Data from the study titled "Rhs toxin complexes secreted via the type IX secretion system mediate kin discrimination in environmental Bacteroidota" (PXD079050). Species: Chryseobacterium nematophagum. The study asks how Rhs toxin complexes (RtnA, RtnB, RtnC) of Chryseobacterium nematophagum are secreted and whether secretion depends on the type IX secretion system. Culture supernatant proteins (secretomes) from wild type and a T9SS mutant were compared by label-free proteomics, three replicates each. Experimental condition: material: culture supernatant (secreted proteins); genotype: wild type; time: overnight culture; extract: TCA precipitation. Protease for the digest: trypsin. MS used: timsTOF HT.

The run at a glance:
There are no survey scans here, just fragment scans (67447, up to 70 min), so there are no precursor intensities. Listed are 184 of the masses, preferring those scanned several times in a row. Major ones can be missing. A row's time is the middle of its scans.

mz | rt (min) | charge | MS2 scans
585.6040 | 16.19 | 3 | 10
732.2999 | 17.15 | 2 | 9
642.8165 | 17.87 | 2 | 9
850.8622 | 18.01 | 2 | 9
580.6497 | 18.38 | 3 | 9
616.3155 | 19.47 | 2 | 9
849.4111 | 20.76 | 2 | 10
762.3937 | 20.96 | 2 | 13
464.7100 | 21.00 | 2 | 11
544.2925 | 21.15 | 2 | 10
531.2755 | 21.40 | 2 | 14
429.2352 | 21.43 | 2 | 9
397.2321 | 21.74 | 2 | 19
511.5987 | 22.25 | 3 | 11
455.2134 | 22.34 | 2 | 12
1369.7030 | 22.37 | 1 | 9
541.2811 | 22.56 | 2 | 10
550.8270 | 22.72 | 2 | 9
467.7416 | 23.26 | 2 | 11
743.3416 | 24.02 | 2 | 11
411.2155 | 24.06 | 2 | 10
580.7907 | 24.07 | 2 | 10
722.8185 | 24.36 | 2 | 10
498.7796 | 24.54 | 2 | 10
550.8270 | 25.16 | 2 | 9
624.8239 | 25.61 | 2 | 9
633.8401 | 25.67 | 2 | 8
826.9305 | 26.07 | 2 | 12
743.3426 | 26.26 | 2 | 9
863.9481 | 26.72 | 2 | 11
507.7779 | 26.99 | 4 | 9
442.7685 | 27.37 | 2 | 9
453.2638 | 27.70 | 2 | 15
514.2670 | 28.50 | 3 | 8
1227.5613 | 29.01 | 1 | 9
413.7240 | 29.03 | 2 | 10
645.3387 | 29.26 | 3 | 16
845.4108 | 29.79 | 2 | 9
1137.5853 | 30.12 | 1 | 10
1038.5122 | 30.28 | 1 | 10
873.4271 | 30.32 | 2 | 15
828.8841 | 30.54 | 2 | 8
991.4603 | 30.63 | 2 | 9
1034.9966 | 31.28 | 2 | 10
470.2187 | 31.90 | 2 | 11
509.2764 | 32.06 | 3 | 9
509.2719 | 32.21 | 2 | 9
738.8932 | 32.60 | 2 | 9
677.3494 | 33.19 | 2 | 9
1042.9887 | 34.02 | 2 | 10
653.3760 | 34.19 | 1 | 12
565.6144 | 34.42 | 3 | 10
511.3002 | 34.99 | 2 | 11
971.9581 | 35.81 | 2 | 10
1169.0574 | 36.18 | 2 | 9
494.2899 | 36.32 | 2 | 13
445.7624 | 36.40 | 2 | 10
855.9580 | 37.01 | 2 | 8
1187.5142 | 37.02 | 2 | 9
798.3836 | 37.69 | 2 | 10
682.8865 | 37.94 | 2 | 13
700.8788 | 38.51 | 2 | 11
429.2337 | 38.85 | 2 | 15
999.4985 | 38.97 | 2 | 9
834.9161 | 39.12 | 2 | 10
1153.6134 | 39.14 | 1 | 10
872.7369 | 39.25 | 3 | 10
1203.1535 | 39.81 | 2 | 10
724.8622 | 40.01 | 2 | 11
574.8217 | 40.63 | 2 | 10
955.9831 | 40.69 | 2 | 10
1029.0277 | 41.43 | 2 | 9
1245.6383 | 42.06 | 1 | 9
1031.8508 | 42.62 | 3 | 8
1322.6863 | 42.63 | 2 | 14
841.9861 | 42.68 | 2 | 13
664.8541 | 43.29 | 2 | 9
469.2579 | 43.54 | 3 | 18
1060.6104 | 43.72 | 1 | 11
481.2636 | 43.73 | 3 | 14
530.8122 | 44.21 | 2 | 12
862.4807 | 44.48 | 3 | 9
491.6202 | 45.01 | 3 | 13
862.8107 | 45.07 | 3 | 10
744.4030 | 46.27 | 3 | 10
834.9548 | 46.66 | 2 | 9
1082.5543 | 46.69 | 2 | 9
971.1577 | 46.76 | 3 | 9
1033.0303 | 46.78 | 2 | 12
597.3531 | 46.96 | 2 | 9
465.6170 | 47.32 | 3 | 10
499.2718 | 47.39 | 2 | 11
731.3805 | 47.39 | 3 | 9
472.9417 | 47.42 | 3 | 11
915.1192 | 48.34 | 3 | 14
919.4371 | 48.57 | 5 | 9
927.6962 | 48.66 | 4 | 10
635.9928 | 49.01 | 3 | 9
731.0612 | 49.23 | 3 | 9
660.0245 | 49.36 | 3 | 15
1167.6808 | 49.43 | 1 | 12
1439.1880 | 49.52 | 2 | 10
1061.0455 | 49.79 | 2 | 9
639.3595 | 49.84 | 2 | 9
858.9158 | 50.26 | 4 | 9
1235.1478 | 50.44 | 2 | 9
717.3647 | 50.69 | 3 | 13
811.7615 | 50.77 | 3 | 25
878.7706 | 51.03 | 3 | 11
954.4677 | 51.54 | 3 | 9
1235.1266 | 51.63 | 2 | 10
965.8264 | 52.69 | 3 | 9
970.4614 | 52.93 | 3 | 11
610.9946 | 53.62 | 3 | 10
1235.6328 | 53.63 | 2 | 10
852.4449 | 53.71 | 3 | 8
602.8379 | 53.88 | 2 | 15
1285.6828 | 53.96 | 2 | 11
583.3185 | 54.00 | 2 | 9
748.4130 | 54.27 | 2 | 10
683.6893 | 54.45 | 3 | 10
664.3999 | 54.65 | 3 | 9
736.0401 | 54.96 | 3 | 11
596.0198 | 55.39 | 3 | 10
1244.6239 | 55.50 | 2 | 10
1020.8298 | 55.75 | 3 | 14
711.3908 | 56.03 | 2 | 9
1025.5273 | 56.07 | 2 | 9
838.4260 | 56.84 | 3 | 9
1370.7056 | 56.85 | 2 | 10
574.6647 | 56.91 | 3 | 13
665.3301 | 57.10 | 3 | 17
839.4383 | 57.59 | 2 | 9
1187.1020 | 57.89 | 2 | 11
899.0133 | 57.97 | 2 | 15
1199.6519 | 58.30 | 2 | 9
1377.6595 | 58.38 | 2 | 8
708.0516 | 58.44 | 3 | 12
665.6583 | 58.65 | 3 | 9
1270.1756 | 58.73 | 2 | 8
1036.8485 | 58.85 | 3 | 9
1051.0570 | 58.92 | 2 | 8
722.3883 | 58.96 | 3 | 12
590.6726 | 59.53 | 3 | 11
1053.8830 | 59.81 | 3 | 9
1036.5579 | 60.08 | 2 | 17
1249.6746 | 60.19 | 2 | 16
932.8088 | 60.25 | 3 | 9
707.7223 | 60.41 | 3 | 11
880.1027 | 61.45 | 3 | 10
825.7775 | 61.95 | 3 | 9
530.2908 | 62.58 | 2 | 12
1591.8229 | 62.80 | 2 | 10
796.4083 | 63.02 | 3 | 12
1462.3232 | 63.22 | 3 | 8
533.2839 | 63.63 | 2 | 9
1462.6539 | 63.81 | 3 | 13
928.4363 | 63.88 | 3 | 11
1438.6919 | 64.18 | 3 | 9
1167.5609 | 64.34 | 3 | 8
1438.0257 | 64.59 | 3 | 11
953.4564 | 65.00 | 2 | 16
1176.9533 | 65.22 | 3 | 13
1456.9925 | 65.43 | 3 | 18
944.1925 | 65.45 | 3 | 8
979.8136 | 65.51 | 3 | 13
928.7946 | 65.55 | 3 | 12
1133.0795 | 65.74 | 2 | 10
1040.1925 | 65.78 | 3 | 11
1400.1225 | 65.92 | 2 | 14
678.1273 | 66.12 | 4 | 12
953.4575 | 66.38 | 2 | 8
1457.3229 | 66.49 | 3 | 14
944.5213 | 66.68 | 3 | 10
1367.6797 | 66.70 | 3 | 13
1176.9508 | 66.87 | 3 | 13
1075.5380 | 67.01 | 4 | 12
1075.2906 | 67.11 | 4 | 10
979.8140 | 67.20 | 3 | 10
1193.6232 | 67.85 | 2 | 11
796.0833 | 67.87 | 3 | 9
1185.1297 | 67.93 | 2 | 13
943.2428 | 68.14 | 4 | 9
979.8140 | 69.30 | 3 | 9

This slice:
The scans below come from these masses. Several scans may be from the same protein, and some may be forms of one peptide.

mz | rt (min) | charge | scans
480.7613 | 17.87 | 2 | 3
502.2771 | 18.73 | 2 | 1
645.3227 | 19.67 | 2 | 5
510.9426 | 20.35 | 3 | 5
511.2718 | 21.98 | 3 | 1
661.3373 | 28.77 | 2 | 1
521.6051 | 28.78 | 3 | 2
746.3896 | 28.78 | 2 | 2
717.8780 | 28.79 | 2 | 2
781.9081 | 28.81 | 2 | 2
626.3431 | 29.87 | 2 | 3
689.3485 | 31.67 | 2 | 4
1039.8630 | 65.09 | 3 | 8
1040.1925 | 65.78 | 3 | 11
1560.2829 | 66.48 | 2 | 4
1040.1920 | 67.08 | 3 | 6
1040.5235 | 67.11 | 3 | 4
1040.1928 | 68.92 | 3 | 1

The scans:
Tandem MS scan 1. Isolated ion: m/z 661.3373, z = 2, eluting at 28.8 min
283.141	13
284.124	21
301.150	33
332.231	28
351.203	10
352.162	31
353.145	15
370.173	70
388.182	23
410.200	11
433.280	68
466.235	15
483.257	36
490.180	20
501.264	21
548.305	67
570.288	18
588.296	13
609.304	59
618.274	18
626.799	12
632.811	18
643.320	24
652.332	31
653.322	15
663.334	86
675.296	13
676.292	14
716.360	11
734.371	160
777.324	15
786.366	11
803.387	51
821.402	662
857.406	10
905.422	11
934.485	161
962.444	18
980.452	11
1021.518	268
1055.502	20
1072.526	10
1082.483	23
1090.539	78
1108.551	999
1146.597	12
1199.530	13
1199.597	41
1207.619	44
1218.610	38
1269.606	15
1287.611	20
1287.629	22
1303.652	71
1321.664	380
Top candidate: NVSSISADDTKGK
Confidence: 99%
From: PorT family protein (D1632_11095, A0A3M7LBI4)
Fragment ions: [(283.141, "b3-H2O"), (284.124, "b3-NH3"), (301.150, "b3"), (332.231, "y3"), (370.173, "b4-H2O"), (388.182, "b4"), (433.280, "y4"), (483.257, "b5-H2O"), (501.264, "b5"), (548.305, "y5"), (570.288, "b6-H2O"), (588.296, "b6"), (652.332, "precursor-H2O 2+"), (663.334, "y6"), (716.360, "y7-H2O"), (734.371, "y7"), (803.387, "y8-H2O"), (821.402, "y8"), (934.485, "y9"), (1021.518, "y10"), (1090.539, "y11-H2O"), (1108.551, "y11"), (1207.619, "y12"), (1321.664, "precursor")]

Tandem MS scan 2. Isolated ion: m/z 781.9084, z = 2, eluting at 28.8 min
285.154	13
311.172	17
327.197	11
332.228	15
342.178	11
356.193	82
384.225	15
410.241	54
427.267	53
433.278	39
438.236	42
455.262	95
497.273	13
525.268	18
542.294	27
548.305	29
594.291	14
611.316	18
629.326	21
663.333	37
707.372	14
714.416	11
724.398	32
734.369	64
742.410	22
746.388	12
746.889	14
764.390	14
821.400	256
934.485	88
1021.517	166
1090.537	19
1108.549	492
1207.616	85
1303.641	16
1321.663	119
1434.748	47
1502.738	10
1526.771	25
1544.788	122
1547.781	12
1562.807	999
Compared with scan 1, the neutral mass is about 241.14 Da heavier. Shared peaks include scan 1's y5, y6, y7, y8, y9, y10, y11 and y12. Shifted by that mass: scan 1's b3 to 542.294 (b6 here), b4 to 629.326 (b7 here), b5 to 742.410 (b8 here).
Top candidate: AGLNVSSISADDTKGK
Confidence: 99%
From: PorT family protein (D1632_11095, A0A3M7LBI4)
Fragment ions: [(285.154, "GLN internal"), (332.228, "y3"), (356.193, "b4"), (384.225, "GLNV internal"), (427.267, "a5"), (433.278, "y4"), (438.236, "b5-NH3"), (455.262, "b5"), (525.268, "b6-NH3"), (542.294, "b6"), (548.305, "y5"), (611.316, "b7-H2O"), (629.326, "b7"), (663.333, "y6"), (714.416, "a8"), (724.398, "b8-H2O"), (734.369, "y7"), (742.410, "b8"), (746.388, "y15 2+"), (746.889, "y15 2+ isotope"), (821.400, "y8"), (934.485, "y9"), (1021.517, "y10"), (1090.537, "y11-H2O"), (1108.549, "y11"), (1207.616, "y12"), (1303.641, "y13-H2O"), (1321.663, "y13"), (1434.748, "y14"), (1562.807, "precursor")]

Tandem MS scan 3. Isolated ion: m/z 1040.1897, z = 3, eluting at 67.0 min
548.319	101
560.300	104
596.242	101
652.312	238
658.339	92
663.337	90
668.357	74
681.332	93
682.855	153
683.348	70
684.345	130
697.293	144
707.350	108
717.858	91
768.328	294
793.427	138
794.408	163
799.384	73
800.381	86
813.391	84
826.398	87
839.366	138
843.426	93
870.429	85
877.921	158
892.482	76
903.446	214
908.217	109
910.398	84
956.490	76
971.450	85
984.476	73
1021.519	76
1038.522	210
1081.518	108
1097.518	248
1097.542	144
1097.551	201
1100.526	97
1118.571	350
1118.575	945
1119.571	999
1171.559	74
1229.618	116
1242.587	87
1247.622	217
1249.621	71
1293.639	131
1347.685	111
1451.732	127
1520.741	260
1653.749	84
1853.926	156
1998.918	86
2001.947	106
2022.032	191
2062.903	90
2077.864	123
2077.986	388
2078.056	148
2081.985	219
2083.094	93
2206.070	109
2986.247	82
Top candidate: AGFYGGVFANIPVASSFSVQPEVLYN[+0.9840]GAGAK
Confidence: 45%
Also possible: AGFYGGVFANIPVASSFSVQ[+0.9840]PEVLYNGAGAK (confidence 40%)
The doubt is over which residue is modified.
From: PorT family protein (D1632_11095, A0A3M7LBI4)
Fragment ions, assuming the first: [(652.312, "b7"), (681.332, "y7"), (794.408, "y8"), (799.384, "b8"), (870.429, "b9"), (877.921, "y17 2+"), (984.476, "b10"), (1097.542, "b11"), (1119.571, "y11"), (1229.618, "y12-H2O"), (1247.622, "y12"), (1293.639, "b13"), (1347.685, "b14-NH3"), (1451.732, "b15"), (1520.741, "b16-H2O"), (1853.926, "b19-H2O"), (2022.032, "y20")]

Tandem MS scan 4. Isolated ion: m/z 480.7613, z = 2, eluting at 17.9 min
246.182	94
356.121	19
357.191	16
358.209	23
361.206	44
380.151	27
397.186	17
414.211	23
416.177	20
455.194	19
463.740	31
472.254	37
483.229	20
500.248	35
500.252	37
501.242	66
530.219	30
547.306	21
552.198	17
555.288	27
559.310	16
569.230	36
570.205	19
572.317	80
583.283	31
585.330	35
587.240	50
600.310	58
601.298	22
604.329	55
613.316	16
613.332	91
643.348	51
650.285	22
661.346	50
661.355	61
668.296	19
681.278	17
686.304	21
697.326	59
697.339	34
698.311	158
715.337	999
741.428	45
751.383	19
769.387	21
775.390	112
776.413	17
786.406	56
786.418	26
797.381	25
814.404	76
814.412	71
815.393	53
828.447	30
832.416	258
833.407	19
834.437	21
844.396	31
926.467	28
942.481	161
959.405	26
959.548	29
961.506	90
Top candidate: KGNGGSVDVK
Confidence: 99%
From: PorT family protein (D1632_11095, A0A3M7LBI4)
Fragment ions: [(246.182, "y2"), (357.191, "b4"), (361.206, "y3"), (397.186, "b5-NH3"), (414.211, "b5"), (483.229, "b6-H2O"), (501.242, "b6"), (547.306, "y5"), (572.317, "a7"), (583.283, "b7-NH3"), (600.310, "b7"), (604.329, "y6"), (643.348, "y7-H2O"), (661.355, "y7"), (697.326, "b8-H2O"), (698.311, "b8-NH3"), (715.337, "b8"), (775.390, "y8"), (786.406, "a9"), (797.381, "b9-NH3"), (814.404, "b9"), (815.393, "y9-NH3"), (832.416, "y9")]

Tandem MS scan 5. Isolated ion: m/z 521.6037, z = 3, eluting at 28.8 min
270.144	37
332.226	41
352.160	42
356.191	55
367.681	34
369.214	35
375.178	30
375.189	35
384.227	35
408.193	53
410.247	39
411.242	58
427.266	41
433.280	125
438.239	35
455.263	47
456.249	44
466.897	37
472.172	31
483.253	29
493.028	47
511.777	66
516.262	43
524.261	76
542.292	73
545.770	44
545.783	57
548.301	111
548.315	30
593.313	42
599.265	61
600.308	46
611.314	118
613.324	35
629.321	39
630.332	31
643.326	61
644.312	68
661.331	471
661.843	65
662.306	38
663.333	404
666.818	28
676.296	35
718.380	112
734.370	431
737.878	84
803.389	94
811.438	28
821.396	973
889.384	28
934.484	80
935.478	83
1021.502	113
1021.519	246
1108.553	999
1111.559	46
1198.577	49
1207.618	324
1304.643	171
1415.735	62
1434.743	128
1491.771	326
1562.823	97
The same neutral mass as scan 2, in a different charge state and at about the same time. Recurring here: scan 2's y6, y7, y8, y9, y10, y11, y12 and y14.
Top candidate: AGLNVSSISADDTKGK
Confidence: 99%
From: PorT family protein (D1632_11095, A0A3M7LBI4)
Fragment ions: [(332.226, "y3"), (356.191, "b4"), (367.681, "y7 2+"), (375.189, "SSIS internal"), (384.227, "GLNV internal"), (427.266, "a5"), (433.280, "y4"), (438.239, "b5-NH3"), (455.263, "b5"), (542.292, "b6"), (545.770, "y11-H2O 2+"), (548.301, "y5"), (611.314, "b7-H2O"), (629.321, "b7"), (661.331, "y13 2+"), (663.333, "y6"), (734.370, "y7"), (737.878, "y15-NH3 2+"), (803.389, "y8-H2O"), (811.438, "b9-H2O"), (821.396, "y8"), (934.484, "y9"), (1021.519, "y10"), (1108.553, "y11"), (1207.618, "y12"), (1304.643, "y13-NH3"), (1434.743, "y14"), (1491.771, "y15")]

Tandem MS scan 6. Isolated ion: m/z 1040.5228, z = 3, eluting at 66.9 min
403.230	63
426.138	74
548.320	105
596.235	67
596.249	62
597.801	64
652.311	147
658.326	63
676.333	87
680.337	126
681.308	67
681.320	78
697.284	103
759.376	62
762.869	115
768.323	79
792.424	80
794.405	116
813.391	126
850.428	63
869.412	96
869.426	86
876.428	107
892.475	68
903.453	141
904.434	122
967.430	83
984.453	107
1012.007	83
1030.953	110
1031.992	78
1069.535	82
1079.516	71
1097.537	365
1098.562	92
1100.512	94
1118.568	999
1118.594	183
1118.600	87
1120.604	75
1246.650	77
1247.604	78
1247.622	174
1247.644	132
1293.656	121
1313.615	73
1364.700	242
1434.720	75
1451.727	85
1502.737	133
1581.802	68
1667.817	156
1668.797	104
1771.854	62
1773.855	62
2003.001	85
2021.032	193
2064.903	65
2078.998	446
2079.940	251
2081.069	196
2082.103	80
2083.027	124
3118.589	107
Top candidate: AGFYGGVFANIPVASSFSVQ[+0.9840]PEVLYNGAGAK with an M+1 precursor
Confidence: 25%
Also possible: AGFYGGVFANIPVASSFSVQ[+0.9840]PEVLYN[+0.9840]GAGAK (confidence 15%); AGFYGGVFANIPVASSFSVQPEVLYN[+0.9840]GAGAK with an M+1 precursor (confidence 10%)
Either deamidation, or the instrument picked a heavier isotope.
From: PorT family protein (D1632_11095, A0A3M7LBI4), if the peptide is right
Fragment ions, assuming the first: [(403.230, "y5"), (652.311, "b7"), (680.337, "y7"), (869.426, "y17-NH3 2+"), (892.475, "y9"), (904.434, "y18-H2O 2+"), (967.430, "b10-NH3"), (984.453, "b10"), (1069.535, "a11"), (1079.516, "b11-H2O"), (1097.537, "b11"), (1118.594, "y11"), (1247.622, "y12"), (1293.656, "b13"), (1364.700, "b14"), (1434.720, "b15-NH3"), (1451.727, "b15"), (1667.817, "y16"), (1668.797, "b17-NH3")]

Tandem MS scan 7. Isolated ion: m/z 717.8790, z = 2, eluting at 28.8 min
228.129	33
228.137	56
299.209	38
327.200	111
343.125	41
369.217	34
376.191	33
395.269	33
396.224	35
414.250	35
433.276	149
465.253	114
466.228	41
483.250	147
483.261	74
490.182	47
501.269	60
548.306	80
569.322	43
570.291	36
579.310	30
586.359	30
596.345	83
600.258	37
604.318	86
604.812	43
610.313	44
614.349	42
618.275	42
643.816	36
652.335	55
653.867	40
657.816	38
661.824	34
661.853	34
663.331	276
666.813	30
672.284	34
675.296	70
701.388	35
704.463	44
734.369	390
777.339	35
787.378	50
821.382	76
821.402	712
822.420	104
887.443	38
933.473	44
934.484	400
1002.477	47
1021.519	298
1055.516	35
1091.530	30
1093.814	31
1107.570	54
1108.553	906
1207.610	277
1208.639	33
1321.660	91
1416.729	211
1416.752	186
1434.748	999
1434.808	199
Against scan 1, the neutral mass is about 113.08 Da heavier. Shared peaks include that scan's y5, y6, y7, y8, y9, y10, y11 and y12. Shifted by that mass: that scan's b4 to 501.269 (b5 here), b5 to 614.349 (b6 here), b6 to 701.388 (b7 here).
Top candidate: LNVSSISADDTKGK
Confidence: 99%
From: PorT family protein (D1632_11095, A0A3M7LBI4)
Fragment ions: [(228.137, "b2"), (299.209, "a3"), (327.200, "b3"), (396.224, "b4-H2O"), (433.276, "y4"), (483.261, "b5-H2O"), (501.269, "b5"), (548.306, "y5"), (586.359, "a6"), (596.345, "b6-H2O"), (604.318, "y12 2+"), (614.349, "b6"), (652.335, "y13-H2O 2+"), (663.331, "y6"), (701.388, "b7"), (734.369, "y7"), (821.402, "y8"), (887.443, "b9"), (934.484, "y9"), (1002.477, "b10"), (1021.519, "y10"), (1091.530, "y11-NH3"), (1108.553, "y11"), (1207.610, "y12"), (1321.660, "y13"), (1434.748, "precursor")]

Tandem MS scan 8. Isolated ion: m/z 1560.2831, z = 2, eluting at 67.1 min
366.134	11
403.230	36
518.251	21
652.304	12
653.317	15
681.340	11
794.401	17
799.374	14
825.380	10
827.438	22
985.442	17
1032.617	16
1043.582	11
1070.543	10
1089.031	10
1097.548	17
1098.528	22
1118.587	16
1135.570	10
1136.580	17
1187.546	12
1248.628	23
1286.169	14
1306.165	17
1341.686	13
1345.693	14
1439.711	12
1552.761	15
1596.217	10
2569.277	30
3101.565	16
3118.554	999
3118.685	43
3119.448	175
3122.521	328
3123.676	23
Top candidate: AGFYGGVFAN[+0.9840]IPVASSFSVQPEVLYN[+0.9840]GAGAK
Confidence: 35%
Also possible: AGFYGGVFAN[+0.9840]IPVASSFSVQPEVLYNGAGAK with an M+1 precursor (confidence 15%); AGFYGGVFANIPVASSFSVQPEVLYN[+0.9840]GAGAK with an M+1 precursor (confidence 5%)
Either deamidation, or the instrument picked a heavier isotope.
From: PorT family protein (D1632_11095, A0A3M7LBI4), if the peptide is right
Fragment ions, assuming the first: [(403.230, "y5"), (518.251, "y6"), (652.304, "b7"), (794.401, "y8"), (799.374, "b8"), (985.442, "b10"), (1098.528, "b11")]

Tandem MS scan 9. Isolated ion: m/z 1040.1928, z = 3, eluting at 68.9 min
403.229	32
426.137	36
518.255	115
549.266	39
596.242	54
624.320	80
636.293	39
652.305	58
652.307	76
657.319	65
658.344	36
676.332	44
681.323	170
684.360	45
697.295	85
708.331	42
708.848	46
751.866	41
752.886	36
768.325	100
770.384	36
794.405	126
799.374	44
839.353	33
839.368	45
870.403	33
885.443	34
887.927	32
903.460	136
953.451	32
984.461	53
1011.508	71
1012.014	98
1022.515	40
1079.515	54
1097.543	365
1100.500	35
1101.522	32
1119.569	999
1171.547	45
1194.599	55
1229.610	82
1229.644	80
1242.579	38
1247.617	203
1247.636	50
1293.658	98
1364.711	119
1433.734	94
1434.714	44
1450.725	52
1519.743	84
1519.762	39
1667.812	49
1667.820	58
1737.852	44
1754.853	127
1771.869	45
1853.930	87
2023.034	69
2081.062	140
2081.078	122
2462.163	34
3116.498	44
Top candidate: AGFYGGVFANIPVASSFSVQPEVLYN[+0.9840]GAGAK
Confidence: 98%
From: PorT family protein (D1632_11095, A0A3M7LBI4)
Fragment ions: [(403.229, "y5"), (518.255, "y6"), (624.320, "y12 2+"), (652.307, "b7"), (681.323, "y7"), (708.848, "y14-NH3 2+"), (794.405, "y8"), (799.374, "b8"), (870.403, "b9"), (984.461, "b10"), (1011.508, "y20 2+"), (1012.014, "y20 2+ isotope"), (1022.515, "y10"), (1079.515, "b11-H2O"), (1097.543, "b11"), (1119.569, "y11"), (1194.599, "b12"), (1229.610, "y12-H2O"), (1247.617, "y12"), (1293.658, "b13"), (1364.711, "b14"), (1433.734, "y14"), (1434.714, "b15-NH3"), (1667.820, "y16"), (1737.852, "y17-NH3"), (1754.853, "y17"), (1853.930, "b19-H2O")]

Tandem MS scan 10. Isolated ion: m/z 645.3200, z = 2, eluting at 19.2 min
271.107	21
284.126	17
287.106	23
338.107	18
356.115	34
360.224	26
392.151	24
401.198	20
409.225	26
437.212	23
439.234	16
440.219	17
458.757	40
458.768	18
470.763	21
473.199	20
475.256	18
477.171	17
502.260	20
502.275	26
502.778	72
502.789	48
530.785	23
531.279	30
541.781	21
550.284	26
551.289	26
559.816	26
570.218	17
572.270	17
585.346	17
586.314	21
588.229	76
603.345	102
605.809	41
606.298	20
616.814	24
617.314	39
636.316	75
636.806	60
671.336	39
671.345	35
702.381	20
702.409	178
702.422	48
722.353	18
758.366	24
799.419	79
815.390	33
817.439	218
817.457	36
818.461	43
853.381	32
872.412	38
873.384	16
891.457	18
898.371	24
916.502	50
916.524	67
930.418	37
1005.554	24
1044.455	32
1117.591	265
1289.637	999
Top candidate: GN[+0.9840]GGSVDVKDNVK
Confidence: 98%
From: PorT family protein (D1632_11095, A0A3M7LBI4)
Fragment ions: [(356.115, "b5-H2O"), (360.224, "y3"), (409.225, "y7 2+"), (458.757, "y8 2+"), (473.199, "b6"), (475.256, "y4"), (502.275, "y9 2+"), (530.785, "y10 2+"), (550.284, "y11-H2O 2+"), (570.218, "b7-H2O"), (572.270, "b12 2+"), (585.346, "y5-H2O"), (586.314, "y5-NH3"), (588.229, "b7"), (603.345, "y5"), (616.814, "y12 2+"), (636.316, "precursor-H2O 2+"), (636.806, "precursor-NH3 2+"), (702.409, "y6"), (799.419, "y7-H2O"), (815.390, "b9"), (817.439, "y7"), (916.502, "y8"), (930.418, "b10"), (1044.455, "b11"), (1117.591, "y11"), (1289.637, "precursor")]

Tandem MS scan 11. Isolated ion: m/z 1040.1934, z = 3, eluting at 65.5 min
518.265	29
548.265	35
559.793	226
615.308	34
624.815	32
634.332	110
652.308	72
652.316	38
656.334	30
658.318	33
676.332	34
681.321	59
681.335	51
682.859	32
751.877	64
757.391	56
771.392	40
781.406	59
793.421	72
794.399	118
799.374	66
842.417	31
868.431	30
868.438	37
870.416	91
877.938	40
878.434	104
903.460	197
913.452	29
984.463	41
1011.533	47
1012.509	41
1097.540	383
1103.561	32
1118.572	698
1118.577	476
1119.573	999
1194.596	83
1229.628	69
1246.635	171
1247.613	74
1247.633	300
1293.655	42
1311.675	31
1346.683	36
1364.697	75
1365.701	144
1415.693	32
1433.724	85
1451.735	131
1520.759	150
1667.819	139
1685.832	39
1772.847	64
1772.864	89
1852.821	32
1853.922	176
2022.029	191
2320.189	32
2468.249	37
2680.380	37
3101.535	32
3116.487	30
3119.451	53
The same precursor as scan 9, but 3 min earlier. The peaks in common include that scan's b14, y6, y7, y8, y11, y12, y14 and y16.
Top candidate: AGFYGGVFANIPVASSFSVQPEVLYN[+0.9840]GAGAK
Confidence: 90%
From: PorT family protein (D1632_11095, A0A3M7LBI4)
Fragment ions: [(518.265, "y6"), (615.308, "y12-H2O 2+"), (652.308, "b7"), (681.321, "y7"), (794.399, "y8"), (799.374, "b8"), (842.417, "a9"), (870.416, "b9"), (877.938, "y17 2+"), (913.452, "y18 2+"), (984.463, "b10"), (1097.540, "b11"), (1119.573, "y11"), (1194.596, "b12"), (1229.628, "y12-H2O"), (1247.633, "y12"), (1293.655, "b13"), (1346.683, "y13"), (1364.697, "b14"), (1415.693, "y14-H2O"), (1433.724, "y14"), (1451.735, "b15"), (1520.759, "b16-H2O"), (1667.819, "y16"), (1685.832, "b17"), (1772.864, "b18"), (1853.922, "b19-H2O"), (2022.029, "y20"), (2320.189, "y23"), (2680.380, "y27")]

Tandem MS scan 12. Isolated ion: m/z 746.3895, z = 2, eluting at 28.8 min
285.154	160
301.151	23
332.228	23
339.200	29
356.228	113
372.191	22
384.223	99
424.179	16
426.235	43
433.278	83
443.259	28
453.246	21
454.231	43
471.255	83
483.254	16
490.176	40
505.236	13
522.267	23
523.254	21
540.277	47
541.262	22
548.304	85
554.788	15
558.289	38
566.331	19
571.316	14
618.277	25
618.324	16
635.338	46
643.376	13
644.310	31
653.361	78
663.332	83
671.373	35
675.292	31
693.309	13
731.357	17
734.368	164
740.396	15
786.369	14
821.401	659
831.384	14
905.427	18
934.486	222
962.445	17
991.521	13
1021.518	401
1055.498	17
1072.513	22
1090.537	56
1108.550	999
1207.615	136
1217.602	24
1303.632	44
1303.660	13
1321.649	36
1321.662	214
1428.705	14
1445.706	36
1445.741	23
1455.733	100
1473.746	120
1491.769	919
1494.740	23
Against scan 7, the neutral mass is about 57.02 Da heavier. Recurring here: scan 7's y6, y7, y8, y9, y10, y11, y12 and y13. Moved by the same mass: scan 7's b2 to 285.154 (b3 here), b3 to 384.223 (b4 here), b5 to 558.289 (b6 here), b6 to 671.373 (b7 here).
Top candidate: GLNVSSISADDTKGK
Confidence: 99%
From: PorT family protein (D1632_11095, A0A3M7LBI4)
Fragment ions: [(285.154, "b3"), (301.151, "NVS internal"), (332.228, "y3"), (356.228, "a4"), (384.223, "b4"), (433.278, "y4"), (443.259, "a5"), (453.246, "b5-H2O"), (454.231, "b5-NH3"), (471.255, "b5"), (540.277, "b6-H2O"), (541.262, "b6-NH3"), (548.304, "y5"), (558.289, "b6"), (643.376, "a7"), (653.361, "b7-H2O"), (663.332, "y6"), (671.373, "b7"), (734.368, "y7"), (740.396, "b8-H2O"), (821.401, "y8"), (934.486, "y9"), (1021.518, "y10"), (1090.537, "y11-H2O"), (1108.550, "y11"), (1207.615, "y12"), (1303.660, "y13-H2O"), (1321.662, "y13"), (1491.769, "precursor")]

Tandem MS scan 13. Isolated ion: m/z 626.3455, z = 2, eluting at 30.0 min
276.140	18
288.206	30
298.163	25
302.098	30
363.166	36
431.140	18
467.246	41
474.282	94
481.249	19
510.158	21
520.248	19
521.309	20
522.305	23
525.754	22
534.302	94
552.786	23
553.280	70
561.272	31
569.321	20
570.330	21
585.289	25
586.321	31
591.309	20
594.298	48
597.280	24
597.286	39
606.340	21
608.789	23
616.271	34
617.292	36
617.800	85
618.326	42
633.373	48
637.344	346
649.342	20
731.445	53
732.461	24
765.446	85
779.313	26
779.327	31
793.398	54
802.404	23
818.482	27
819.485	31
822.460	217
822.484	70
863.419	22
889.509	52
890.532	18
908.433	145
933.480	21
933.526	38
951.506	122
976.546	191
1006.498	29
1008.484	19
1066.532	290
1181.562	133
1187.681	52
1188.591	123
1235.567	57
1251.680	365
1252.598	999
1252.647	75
Top candidate: M[+15.9949]KSASPIAFGVK
Confidence: 90%
From: PorT family protein (D1632_11095, A0A3M7LBI4)
Fragment ions: [(276.140, "b2"), (363.166, "b3"), (521.309, "y5"), (553.280, "b11 2+"), (731.445, "y7"), (802.404, "b8"), (818.482, "y8"), (889.509, "y9"), (976.546, "y10"), (1006.498, "b10"), (1251.680, "precursor")]

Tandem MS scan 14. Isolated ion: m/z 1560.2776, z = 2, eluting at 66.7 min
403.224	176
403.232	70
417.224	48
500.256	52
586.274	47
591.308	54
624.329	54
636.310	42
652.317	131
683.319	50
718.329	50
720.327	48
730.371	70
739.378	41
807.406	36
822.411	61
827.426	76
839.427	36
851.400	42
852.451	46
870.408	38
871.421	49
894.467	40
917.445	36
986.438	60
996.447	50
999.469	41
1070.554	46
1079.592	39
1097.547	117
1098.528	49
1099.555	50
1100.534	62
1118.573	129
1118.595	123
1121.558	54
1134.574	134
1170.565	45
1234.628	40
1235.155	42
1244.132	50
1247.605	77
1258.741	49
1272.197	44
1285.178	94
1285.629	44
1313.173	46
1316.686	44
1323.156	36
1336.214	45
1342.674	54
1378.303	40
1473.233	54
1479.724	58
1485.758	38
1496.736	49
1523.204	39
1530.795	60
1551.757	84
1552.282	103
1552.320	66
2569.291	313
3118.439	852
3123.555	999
Top candidate: AGFYGGVFAN[+0.9840]IPVASSFSVQ[+0.9840]PEVLYNGAGAK
Confidence: 35%
Also possible: AGFYGGVFAN[+0.9840]IPVASSFSVQPEVLYNGAGAK with an M+1 precursor (confidence 15%)
Either deamidation, or the instrument picked a heavier isotope.
From: PorT family protein (D1632_11095, A0A3M7LBI4), if the peptide is right
Fragment ions, assuming the first: [(403.232, "y5"), (500.256, "y6-NH3"), (652.317, "b7"), (870.408, "b9"), (1098.528, "b11"), (1118.573, "y11"), (1234.628, "y24 2+"), (1247.605, "y12"), (1551.757, "precursor-NH3 2+")]

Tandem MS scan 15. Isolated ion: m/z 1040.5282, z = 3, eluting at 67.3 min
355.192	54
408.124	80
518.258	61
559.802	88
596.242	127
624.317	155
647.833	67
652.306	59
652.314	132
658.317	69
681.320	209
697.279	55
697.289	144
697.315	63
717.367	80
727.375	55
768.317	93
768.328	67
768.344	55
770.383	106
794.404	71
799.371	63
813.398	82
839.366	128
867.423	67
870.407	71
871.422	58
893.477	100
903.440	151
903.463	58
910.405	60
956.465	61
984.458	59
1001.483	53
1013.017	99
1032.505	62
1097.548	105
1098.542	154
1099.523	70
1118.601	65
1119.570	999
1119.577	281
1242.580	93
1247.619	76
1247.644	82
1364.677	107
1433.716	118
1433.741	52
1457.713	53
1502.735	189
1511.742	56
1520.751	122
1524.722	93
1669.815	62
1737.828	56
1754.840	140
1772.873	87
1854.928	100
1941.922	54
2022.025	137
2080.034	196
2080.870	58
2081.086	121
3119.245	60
Top candidate: AGFYGGVFANIPVASSFSVQPEVLYN[+0.9840]GAGAK with an M+1 precursor
Confidence: 90%
From: PorT family protein (D1632_11095, A0A3M7LBI4)
Fragment ions: [(518.258, "y6"), (624.317, "y12 2+"), (652.306, "b7"), (681.320, "y7"), (717.367, "y14 2+"), (794.404, "y8"), (799.371, "b8"), (870.407, "b9"), (893.477, "y9"), (956.465, "a10"), (984.458, "b10"), (1097.548, "b11"), (1098.542, "b11 isotope"), (1119.570, "y11"), (1247.619, "y12"), (1364.677, "b14"), (1433.716, "y14"), (1520.751, "b16-H2O"), (1737.828, "y17-NH3"), (1754.840, "y17"), (1772.873, "b18"), (1854.928, "b19-NH3"), (2022.025, "y20"), (2080.034, "b21-NH3")]

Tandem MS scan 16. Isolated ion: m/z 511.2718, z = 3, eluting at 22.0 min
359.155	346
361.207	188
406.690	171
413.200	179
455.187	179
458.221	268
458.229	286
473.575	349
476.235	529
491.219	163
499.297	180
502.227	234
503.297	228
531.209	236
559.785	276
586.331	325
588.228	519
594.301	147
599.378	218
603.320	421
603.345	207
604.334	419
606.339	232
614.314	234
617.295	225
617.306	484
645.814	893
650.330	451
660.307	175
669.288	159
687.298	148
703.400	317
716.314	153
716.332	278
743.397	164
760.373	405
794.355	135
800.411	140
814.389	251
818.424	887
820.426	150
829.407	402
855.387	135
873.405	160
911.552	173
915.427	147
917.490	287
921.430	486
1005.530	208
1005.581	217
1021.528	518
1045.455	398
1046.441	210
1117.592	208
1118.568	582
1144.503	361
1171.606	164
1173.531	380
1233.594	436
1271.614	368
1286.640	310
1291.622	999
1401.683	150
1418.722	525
Relative to scan 4, this peptide measures about 571.29 Da heavier. Moved by the same mass: that scan's b7 to 1171.606 (b12 here), b8 to 1286.640 (b13 here), y5 to 1118.568 (y11 here).
Top candidate: LKGN[+0.9840]GGSVDVKDN[+0.9840]VK
Confidence: 98%
From: PorT family protein (D1632_11095, A0A3M7LBI4)
Fragment ions: [(359.155, "KDN[+0.9840] internal"), (361.207, "y3"), (406.690, "b9-NH3 2+"), (458.221, "y4-H2O"), (458.229, "DVKD internal"), (473.575, "y14 3+"), (476.235, "y4"), (559.785, "y11 2+"), (586.331, "y5-H2O"), (604.334, "y5"), (617.306, "y12 2+"), (645.814, "y13 2+"), (703.400, "y6"), (800.411, "y7-H2O"), (818.424, "y7"), (829.407, "b9"), (917.490, "y8"), (1118.568, "y11"), (1171.606, "b12"), (1233.594, "y12"), (1286.640, "b13"), (1401.683, "y14-NH3"), (1418.722, "y14")]

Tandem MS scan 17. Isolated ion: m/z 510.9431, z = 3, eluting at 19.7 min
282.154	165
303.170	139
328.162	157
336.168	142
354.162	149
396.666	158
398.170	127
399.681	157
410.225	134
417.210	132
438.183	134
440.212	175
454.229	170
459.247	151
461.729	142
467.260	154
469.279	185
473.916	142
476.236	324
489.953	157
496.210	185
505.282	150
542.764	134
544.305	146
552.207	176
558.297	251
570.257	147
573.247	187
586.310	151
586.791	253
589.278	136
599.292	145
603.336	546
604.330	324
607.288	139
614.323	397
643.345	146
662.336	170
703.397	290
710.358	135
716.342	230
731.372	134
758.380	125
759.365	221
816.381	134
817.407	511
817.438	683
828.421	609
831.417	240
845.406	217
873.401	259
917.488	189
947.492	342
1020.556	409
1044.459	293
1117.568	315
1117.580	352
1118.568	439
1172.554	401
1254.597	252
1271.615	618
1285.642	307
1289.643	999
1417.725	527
Against scan 16, the neutral mass is about 0.99 Da lighter. Recurring here: scan 16's y4, y5, y6, y8 and y11. Moved by the same mass: that scan's b9 to 828.421, b13 to 1285.642, y14 to 1417.725.
Top candidate: LKGNGGSVDVKDN[+0.9840]VK
Confidence: 90%
From: PorT family protein (D1632_11095, A0A3M7LBI4)
Fragment ions: [(459.247, "y8 2+"), (476.236, "y4"), (586.310, "y5-H2O"), (604.330, "y5"), (614.323, "b7"), (703.397, "y6"), (828.421, "b9"), (917.488, "y8"), (1118.568, "y11"), (1271.615, "y13-H2O"), (1285.642, "b13"), (1289.643, "y13"), (1417.725, "y14")]

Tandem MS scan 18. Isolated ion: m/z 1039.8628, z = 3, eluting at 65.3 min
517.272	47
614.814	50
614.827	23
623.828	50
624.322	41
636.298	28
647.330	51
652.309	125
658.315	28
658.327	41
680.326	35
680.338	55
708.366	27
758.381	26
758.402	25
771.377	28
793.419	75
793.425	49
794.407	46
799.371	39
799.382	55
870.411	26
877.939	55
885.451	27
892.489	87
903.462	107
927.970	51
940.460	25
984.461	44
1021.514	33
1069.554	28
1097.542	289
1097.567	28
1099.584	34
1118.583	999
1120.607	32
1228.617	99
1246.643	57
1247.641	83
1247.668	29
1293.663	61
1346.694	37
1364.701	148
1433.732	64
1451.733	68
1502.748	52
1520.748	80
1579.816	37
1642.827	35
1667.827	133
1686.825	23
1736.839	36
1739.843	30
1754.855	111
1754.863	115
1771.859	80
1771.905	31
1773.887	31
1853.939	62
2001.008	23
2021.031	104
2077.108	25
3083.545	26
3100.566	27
Relative to scan 9, the neutral mass is about 0.99 Da lighter. Shared peaks include that scan's b7, b8, b9, b10, b11, b13 and b14. Moved by the same mass: that scan's y6 to 517.272, y7 to 680.338, y8 to 793.419, y11 to 1118.583, y12 to 1246.643.
Top candidate: AGFYGGVFANIPVASSFSVQPEVLYNGAGAK
Confidence: 99%
From: PorT family protein (D1632_11095, A0A3M7LBI4)
Fragment ions: [(517.272, "y6"), (614.814, "y12-H2O 2+"), (623.828, "y12 2+"), (652.309, "b7"), (680.338, "y7"), (708.366, "y14-NH3 2+"), (771.377, "a8"), (793.419, "y8"), (799.382, "b8"), (870.411, "b9"), (892.489, "y9"), (984.461, "b10"), (1069.554, "a11"), (1097.542, "b11"), (1118.583, "y11"), (1246.643, "y12"), (1247.641, "y12 isotope"), (1293.663, "b13"), (1346.694, "b14-H2O"), (1364.701, "b14"), (1433.732, "b15-H2O"), (1451.733, "b15"), (1520.748, "b16-H2O"), (1579.816, "y15"), (1667.827, "b17-H2O"), (1736.839, "y17-NH3"), (1754.855, "b18-H2O"), (1853.939, "b19-H2O"), (2021.031, "y20")]

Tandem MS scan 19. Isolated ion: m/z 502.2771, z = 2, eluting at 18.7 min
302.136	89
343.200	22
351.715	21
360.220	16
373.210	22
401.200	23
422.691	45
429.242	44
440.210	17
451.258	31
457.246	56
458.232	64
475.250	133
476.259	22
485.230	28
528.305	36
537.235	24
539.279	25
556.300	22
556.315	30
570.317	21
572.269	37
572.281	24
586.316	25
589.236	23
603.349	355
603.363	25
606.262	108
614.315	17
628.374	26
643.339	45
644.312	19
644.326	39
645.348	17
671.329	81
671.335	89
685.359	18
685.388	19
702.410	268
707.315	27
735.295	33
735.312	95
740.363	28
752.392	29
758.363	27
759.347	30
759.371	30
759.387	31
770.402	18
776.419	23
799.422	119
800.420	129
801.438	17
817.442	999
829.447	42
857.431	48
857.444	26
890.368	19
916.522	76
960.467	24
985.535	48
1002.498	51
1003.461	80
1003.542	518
Relative to scan 10, this peptide measures about 286.09 Da lighter. The peaks in common include scan 10's y3, y4, y5, y6, y7 and y8. Moved by the same mass: that scan's b7 to 302.136 (b3 here), b10 to 644.326 (b6 here), b11 to 758.363 (b7 here).
Top candidate: SVDVKDNVK
Confidence: 99%
From: PorT family protein (D1632_11095, A0A3M7LBI4)
Fragment ions: [(302.136, "b3"), (343.200, "y3-NH3"), (351.715, "y6 2+"), (360.220, "y3"), (373.210, "a4"), (401.200, "b4"), (457.246, "y4-H2O"), (458.232, "y4-NH3"), (475.250, "y4"), (586.316, "y5-NH3"), (603.349, "y5"), (644.326, "b6"), (685.388, "y6-NH3"), (702.410, "y6"), (740.363, "b7-H2O"), (758.363, "b7"), (799.422, "y7-H2O"), (800.420, "y7-NH3"), (817.442, "y7"), (857.431, "b8"), (916.522, "y8"), (1003.542, "precursor")]

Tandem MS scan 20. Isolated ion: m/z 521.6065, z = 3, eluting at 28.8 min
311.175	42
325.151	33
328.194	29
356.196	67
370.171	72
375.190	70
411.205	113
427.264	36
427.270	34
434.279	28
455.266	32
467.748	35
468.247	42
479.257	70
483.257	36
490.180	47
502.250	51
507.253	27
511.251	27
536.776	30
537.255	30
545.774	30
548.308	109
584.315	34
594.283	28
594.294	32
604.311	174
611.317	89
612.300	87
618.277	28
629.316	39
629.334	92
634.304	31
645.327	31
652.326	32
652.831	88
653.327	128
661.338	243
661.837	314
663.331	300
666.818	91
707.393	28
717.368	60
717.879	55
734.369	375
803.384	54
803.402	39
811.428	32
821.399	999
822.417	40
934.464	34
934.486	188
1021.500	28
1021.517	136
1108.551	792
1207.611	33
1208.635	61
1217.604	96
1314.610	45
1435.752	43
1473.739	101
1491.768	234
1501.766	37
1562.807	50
The same neutral mass as scan 2, in a different charge state and at about the same time. Shared peaks include scan 2's y5, y6, y7, y8, y9, y10, y11 and y12.
Top candidate: AGLNVSSISADDTKGK
Confidence: 99%
From: PorT family protein (D1632_11095, A0A3M7LBI4)
Fragment ions: [(356.196, "b4"), (375.190, "SSIS internal"), (411.205, "y8 2+"), (427.270, "a5"), (455.266, "b5"), (467.748, "y9 2+"), (468.247, "y9 2+ isotope"), (502.250, "y10-H2O 2+"), (545.774, "y11-H2O 2+"), (548.308, "y5"), (604.311, "y12 2+"), (611.317, "b7-H2O"), (612.300, "b7-NH3"), (629.334, "b7"), (645.327, "y6-H2O"), (652.326, "y13-H2O 2+"), (652.831, "y13-NH3 2+"), (653.327, "y13-NH3 2+ isotope"), (661.338, "y13 2+"), (661.837, "y13 2+ isotope"), (663.331, "y6"), (717.879, "y14 2+"), (734.369, "y7"), (803.384, "y8-H2O"), (811.428, "b9-H2O"), (821.399, "y8"), (934.486, "y9"), (1021.517, "y10"), (1108.551, "y11"), (1207.611, "y12"), (1473.739, "y15-H2O"), (1491.768, "y15"), (1562.807, "precursor")]

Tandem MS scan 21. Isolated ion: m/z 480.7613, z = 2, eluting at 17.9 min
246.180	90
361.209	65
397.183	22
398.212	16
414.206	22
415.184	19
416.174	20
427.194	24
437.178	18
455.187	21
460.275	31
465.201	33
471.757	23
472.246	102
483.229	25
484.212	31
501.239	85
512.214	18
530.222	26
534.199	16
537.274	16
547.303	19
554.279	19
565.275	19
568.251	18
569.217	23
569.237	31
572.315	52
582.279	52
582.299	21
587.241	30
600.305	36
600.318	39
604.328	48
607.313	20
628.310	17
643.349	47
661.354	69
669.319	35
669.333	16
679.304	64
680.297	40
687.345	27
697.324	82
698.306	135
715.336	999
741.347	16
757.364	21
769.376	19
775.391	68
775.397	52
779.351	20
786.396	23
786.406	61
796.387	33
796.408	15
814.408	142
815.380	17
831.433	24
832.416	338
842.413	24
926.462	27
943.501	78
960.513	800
The same precursor as scan 4 and at about the same time. The peaks in common include scan 4's b9, y2, y3, y5, y6, y7, y8 and y9.
Top candidate: KGNGGSVDVK
Confidence: 99%
From: PorT family protein (D1632_11095, A0A3M7LBI4)
Fragment ions: [(246.180, "y2"), (361.209, "y3"), (397.183, "b5-NH3"), (414.206, "b5"), (460.275, "y4"), (471.757, "precursor-H2O 2+"), (472.246, "precursor-NH3 2+"), (483.229, "b6-H2O"), (484.212, "b6-NH3"), (501.239, "b6"), (547.303, "y5"), (572.315, "a7"), (582.299, "b7-H2O"), (600.305, "b7"), (604.328, "y6"), (643.349, "y7-H2O"), (661.354, "y7"), (687.345, "a8"), (697.324, "b8-H2O"), (698.306, "b8-NH3"), (715.336, "b8"), (775.397, "y8"), (786.406, "a9"), (796.387, "b9-H2O"), (814.408, "b9"), (815.380, "y9-NH3"), (832.416, "y9"), (960.513, "precursor")]

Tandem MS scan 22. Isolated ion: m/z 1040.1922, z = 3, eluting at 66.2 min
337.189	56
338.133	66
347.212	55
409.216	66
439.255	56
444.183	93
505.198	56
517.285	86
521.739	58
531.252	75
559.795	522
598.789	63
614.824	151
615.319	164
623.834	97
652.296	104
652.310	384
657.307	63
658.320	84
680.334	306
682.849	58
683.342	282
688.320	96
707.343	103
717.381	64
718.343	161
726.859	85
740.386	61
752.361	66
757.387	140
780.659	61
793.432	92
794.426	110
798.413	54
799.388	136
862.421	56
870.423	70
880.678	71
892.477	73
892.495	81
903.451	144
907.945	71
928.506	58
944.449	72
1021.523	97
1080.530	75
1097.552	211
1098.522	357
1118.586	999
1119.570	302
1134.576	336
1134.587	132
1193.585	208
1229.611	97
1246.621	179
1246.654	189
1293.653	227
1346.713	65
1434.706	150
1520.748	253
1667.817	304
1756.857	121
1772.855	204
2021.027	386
Top candidate: AGFYGGVFANIPVASSFSVQPEVLYNGAGAK with an M+1 precursor
Confidence: 45%
Also possible: AGFYGGVFAN[+0.9840]IPVASSFSVQPEVLYNGAGAK (confidence 35%)
Either deamidation, or the instrument picked a heavier isotope.
From: PorT family protein (D1632_11095, A0A3M7LBI4), if the peptide is right
Fragment ions, assuming the first: [(439.255, "PEVL internal"), (559.795, "y11 2+"), (614.824, "y12-H2O 2+"), (615.319, "y12-NH3 2+"), (623.834, "y12 2+"), (652.310, "b7"), (680.334, "y7"), (793.432, "y8"), (799.388, "b8"), (870.423, "b9"), (892.495, "y9"), (1021.523, "y10"), (1080.530, "b11-NH3"), (1097.552, "b11"), (1118.586, "y11"), (1229.611, "y12-NH3"), (1246.654, "y12"), (1293.653, "b13"), (1346.713, "b14-H2O"), (1434.706, "b15-NH3"), (1520.748, "b16-H2O"), (1667.817, "b17-H2O"), (1772.855, "b18"), (2021.027, "y20")]

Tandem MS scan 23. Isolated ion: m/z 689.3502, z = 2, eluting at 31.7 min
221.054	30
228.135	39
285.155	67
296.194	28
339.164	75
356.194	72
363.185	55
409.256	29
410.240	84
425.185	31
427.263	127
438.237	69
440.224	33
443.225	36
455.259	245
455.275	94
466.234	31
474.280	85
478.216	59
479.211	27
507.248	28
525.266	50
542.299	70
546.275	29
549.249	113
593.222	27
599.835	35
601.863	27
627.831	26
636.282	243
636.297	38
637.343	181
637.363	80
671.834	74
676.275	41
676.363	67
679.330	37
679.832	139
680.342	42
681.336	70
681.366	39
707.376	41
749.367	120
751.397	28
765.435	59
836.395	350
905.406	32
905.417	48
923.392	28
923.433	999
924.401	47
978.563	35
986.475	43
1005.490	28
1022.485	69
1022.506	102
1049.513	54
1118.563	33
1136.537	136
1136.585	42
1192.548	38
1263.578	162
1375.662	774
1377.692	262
Compared with scan 5, this peptide measures about 185.10 Da lighter. Shared peaks include that scan's b4, b5 and b6. Shifted by that mass: that scan's y8 to 636.282 (y6 here), y9 to 749.367 (y7 here), y11 to 923.433 (y9 here), y12 to 1022.506 (y10 here).
Top candidate: AGLNVSSISADDTK
Confidence: 99%
From: PorT family protein (D1632_11095, A0A3M7LBI4)
Fragment ions: [(228.135, "LN internal"), (285.155, "GLN internal"), (339.164, "b4-NH3"), (356.194, "b4"), (363.185, "y3"), (427.263, "a5"), (438.237, "b5-NH3"), (455.259, "b5"), (478.216, "y4"), (525.266, "b6-NH3"), (542.299, "b6"), (549.249, "y5"), (636.282, "y6"), (680.342, "precursor-H2O 2+"), (749.367, "y7"), (836.395, "y8"), (905.417, "y9-H2O"), (923.433, "y9"), (1005.490, "y10-NH3"), (1022.506, "y10"), (1136.537, "y11"), (1377.692, "precursor")]

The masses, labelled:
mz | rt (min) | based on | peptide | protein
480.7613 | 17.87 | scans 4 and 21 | KGNGGSVDVK | PorT family protein (A0A3M7LBI4)
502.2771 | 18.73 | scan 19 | SVDVKDNVK | PorT family protein (A0A3M7LBI4)
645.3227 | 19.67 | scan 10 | GN[+0.9840]GGSVDVKDNVK | PorT family protein (A0A3M7LBI4)
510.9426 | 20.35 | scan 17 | LKGNGGSVDVKDN[+0.9840]VK | PorT family protein (A0A3M7LBI4)
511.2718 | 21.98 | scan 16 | LKGN[+0.9840]GGSVDVKDN[+0.9840]VK | PorT family protein (A0A3M7LBI4)
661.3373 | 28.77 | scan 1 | NVSSISADDTKGK | PorT family protein (A0A3M7LBI4)
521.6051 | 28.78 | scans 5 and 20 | AGLNVSSISADDTKGK | PorT family protein (A0A3M7LBI4)
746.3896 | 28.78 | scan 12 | GLNVSSISADDTKGK | PorT family protein (A0A3M7LBI4)
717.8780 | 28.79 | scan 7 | LNVSSISADDTKGK | PorT family protein (A0A3M7LBI4)
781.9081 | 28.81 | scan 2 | AGLNVSSISADDTKGK | PorT family protein (A0A3M7LBI4)
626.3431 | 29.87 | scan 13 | M[+15.9949]KSASPIAFGVK | PorT family protein (A0A3M7LBI4)
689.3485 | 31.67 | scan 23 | AGLNVSSISADDTK | PorT family protein (A0A3M7LBI4)
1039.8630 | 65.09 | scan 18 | AGFYGGVFANIPVASSFSVQPEVLYNGAGAK | PorT family protein (A0A3M7LBI4)
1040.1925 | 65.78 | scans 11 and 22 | AGFYGGVFANIPVASSFSVQPEVLYN[+0.9840]GAGAK | PorT family protein (A0A3M7LBI4)
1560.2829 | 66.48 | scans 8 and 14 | AGFYGGVFAN[+0.9840]IPVASSFSVQ[+0.9840]PEVLYNGAGAK (only a guess) | PorT family protein (A0A3M7LBI4), if the peptide is right
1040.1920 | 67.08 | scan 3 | AGFYGGVFANIPVASSFSVQPEVLYN[+0.9840]GAGAK (site uncertain) | PorT family protein (A0A3M7LBI4)
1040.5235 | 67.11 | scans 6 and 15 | AGFYGGVFANIPVASSFSVQPEVLYN[+0.9840]GAGAK with an M+1 precursor | PorT family protein (A0A3M7LBI4)
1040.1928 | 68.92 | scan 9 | AGFYGGVFANIPVASSFSVQPEVLYN[+0.9840]GAGAK | PorT family protein (A0A3M7LBI4)

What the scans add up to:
- Scans 1, 2, 3, 4, 5, 7, 9, 10, 11, 12, 13, 15, 16, 17, 18, 19, 20, 21 and 23: 11 peptides of PorT family protein (D1632_11095, A0A3M7LBI4). These scans cover residues 26-84 and 128-142 of its 198 residues. Scans 6, 8, 14 and 22 may belong here too.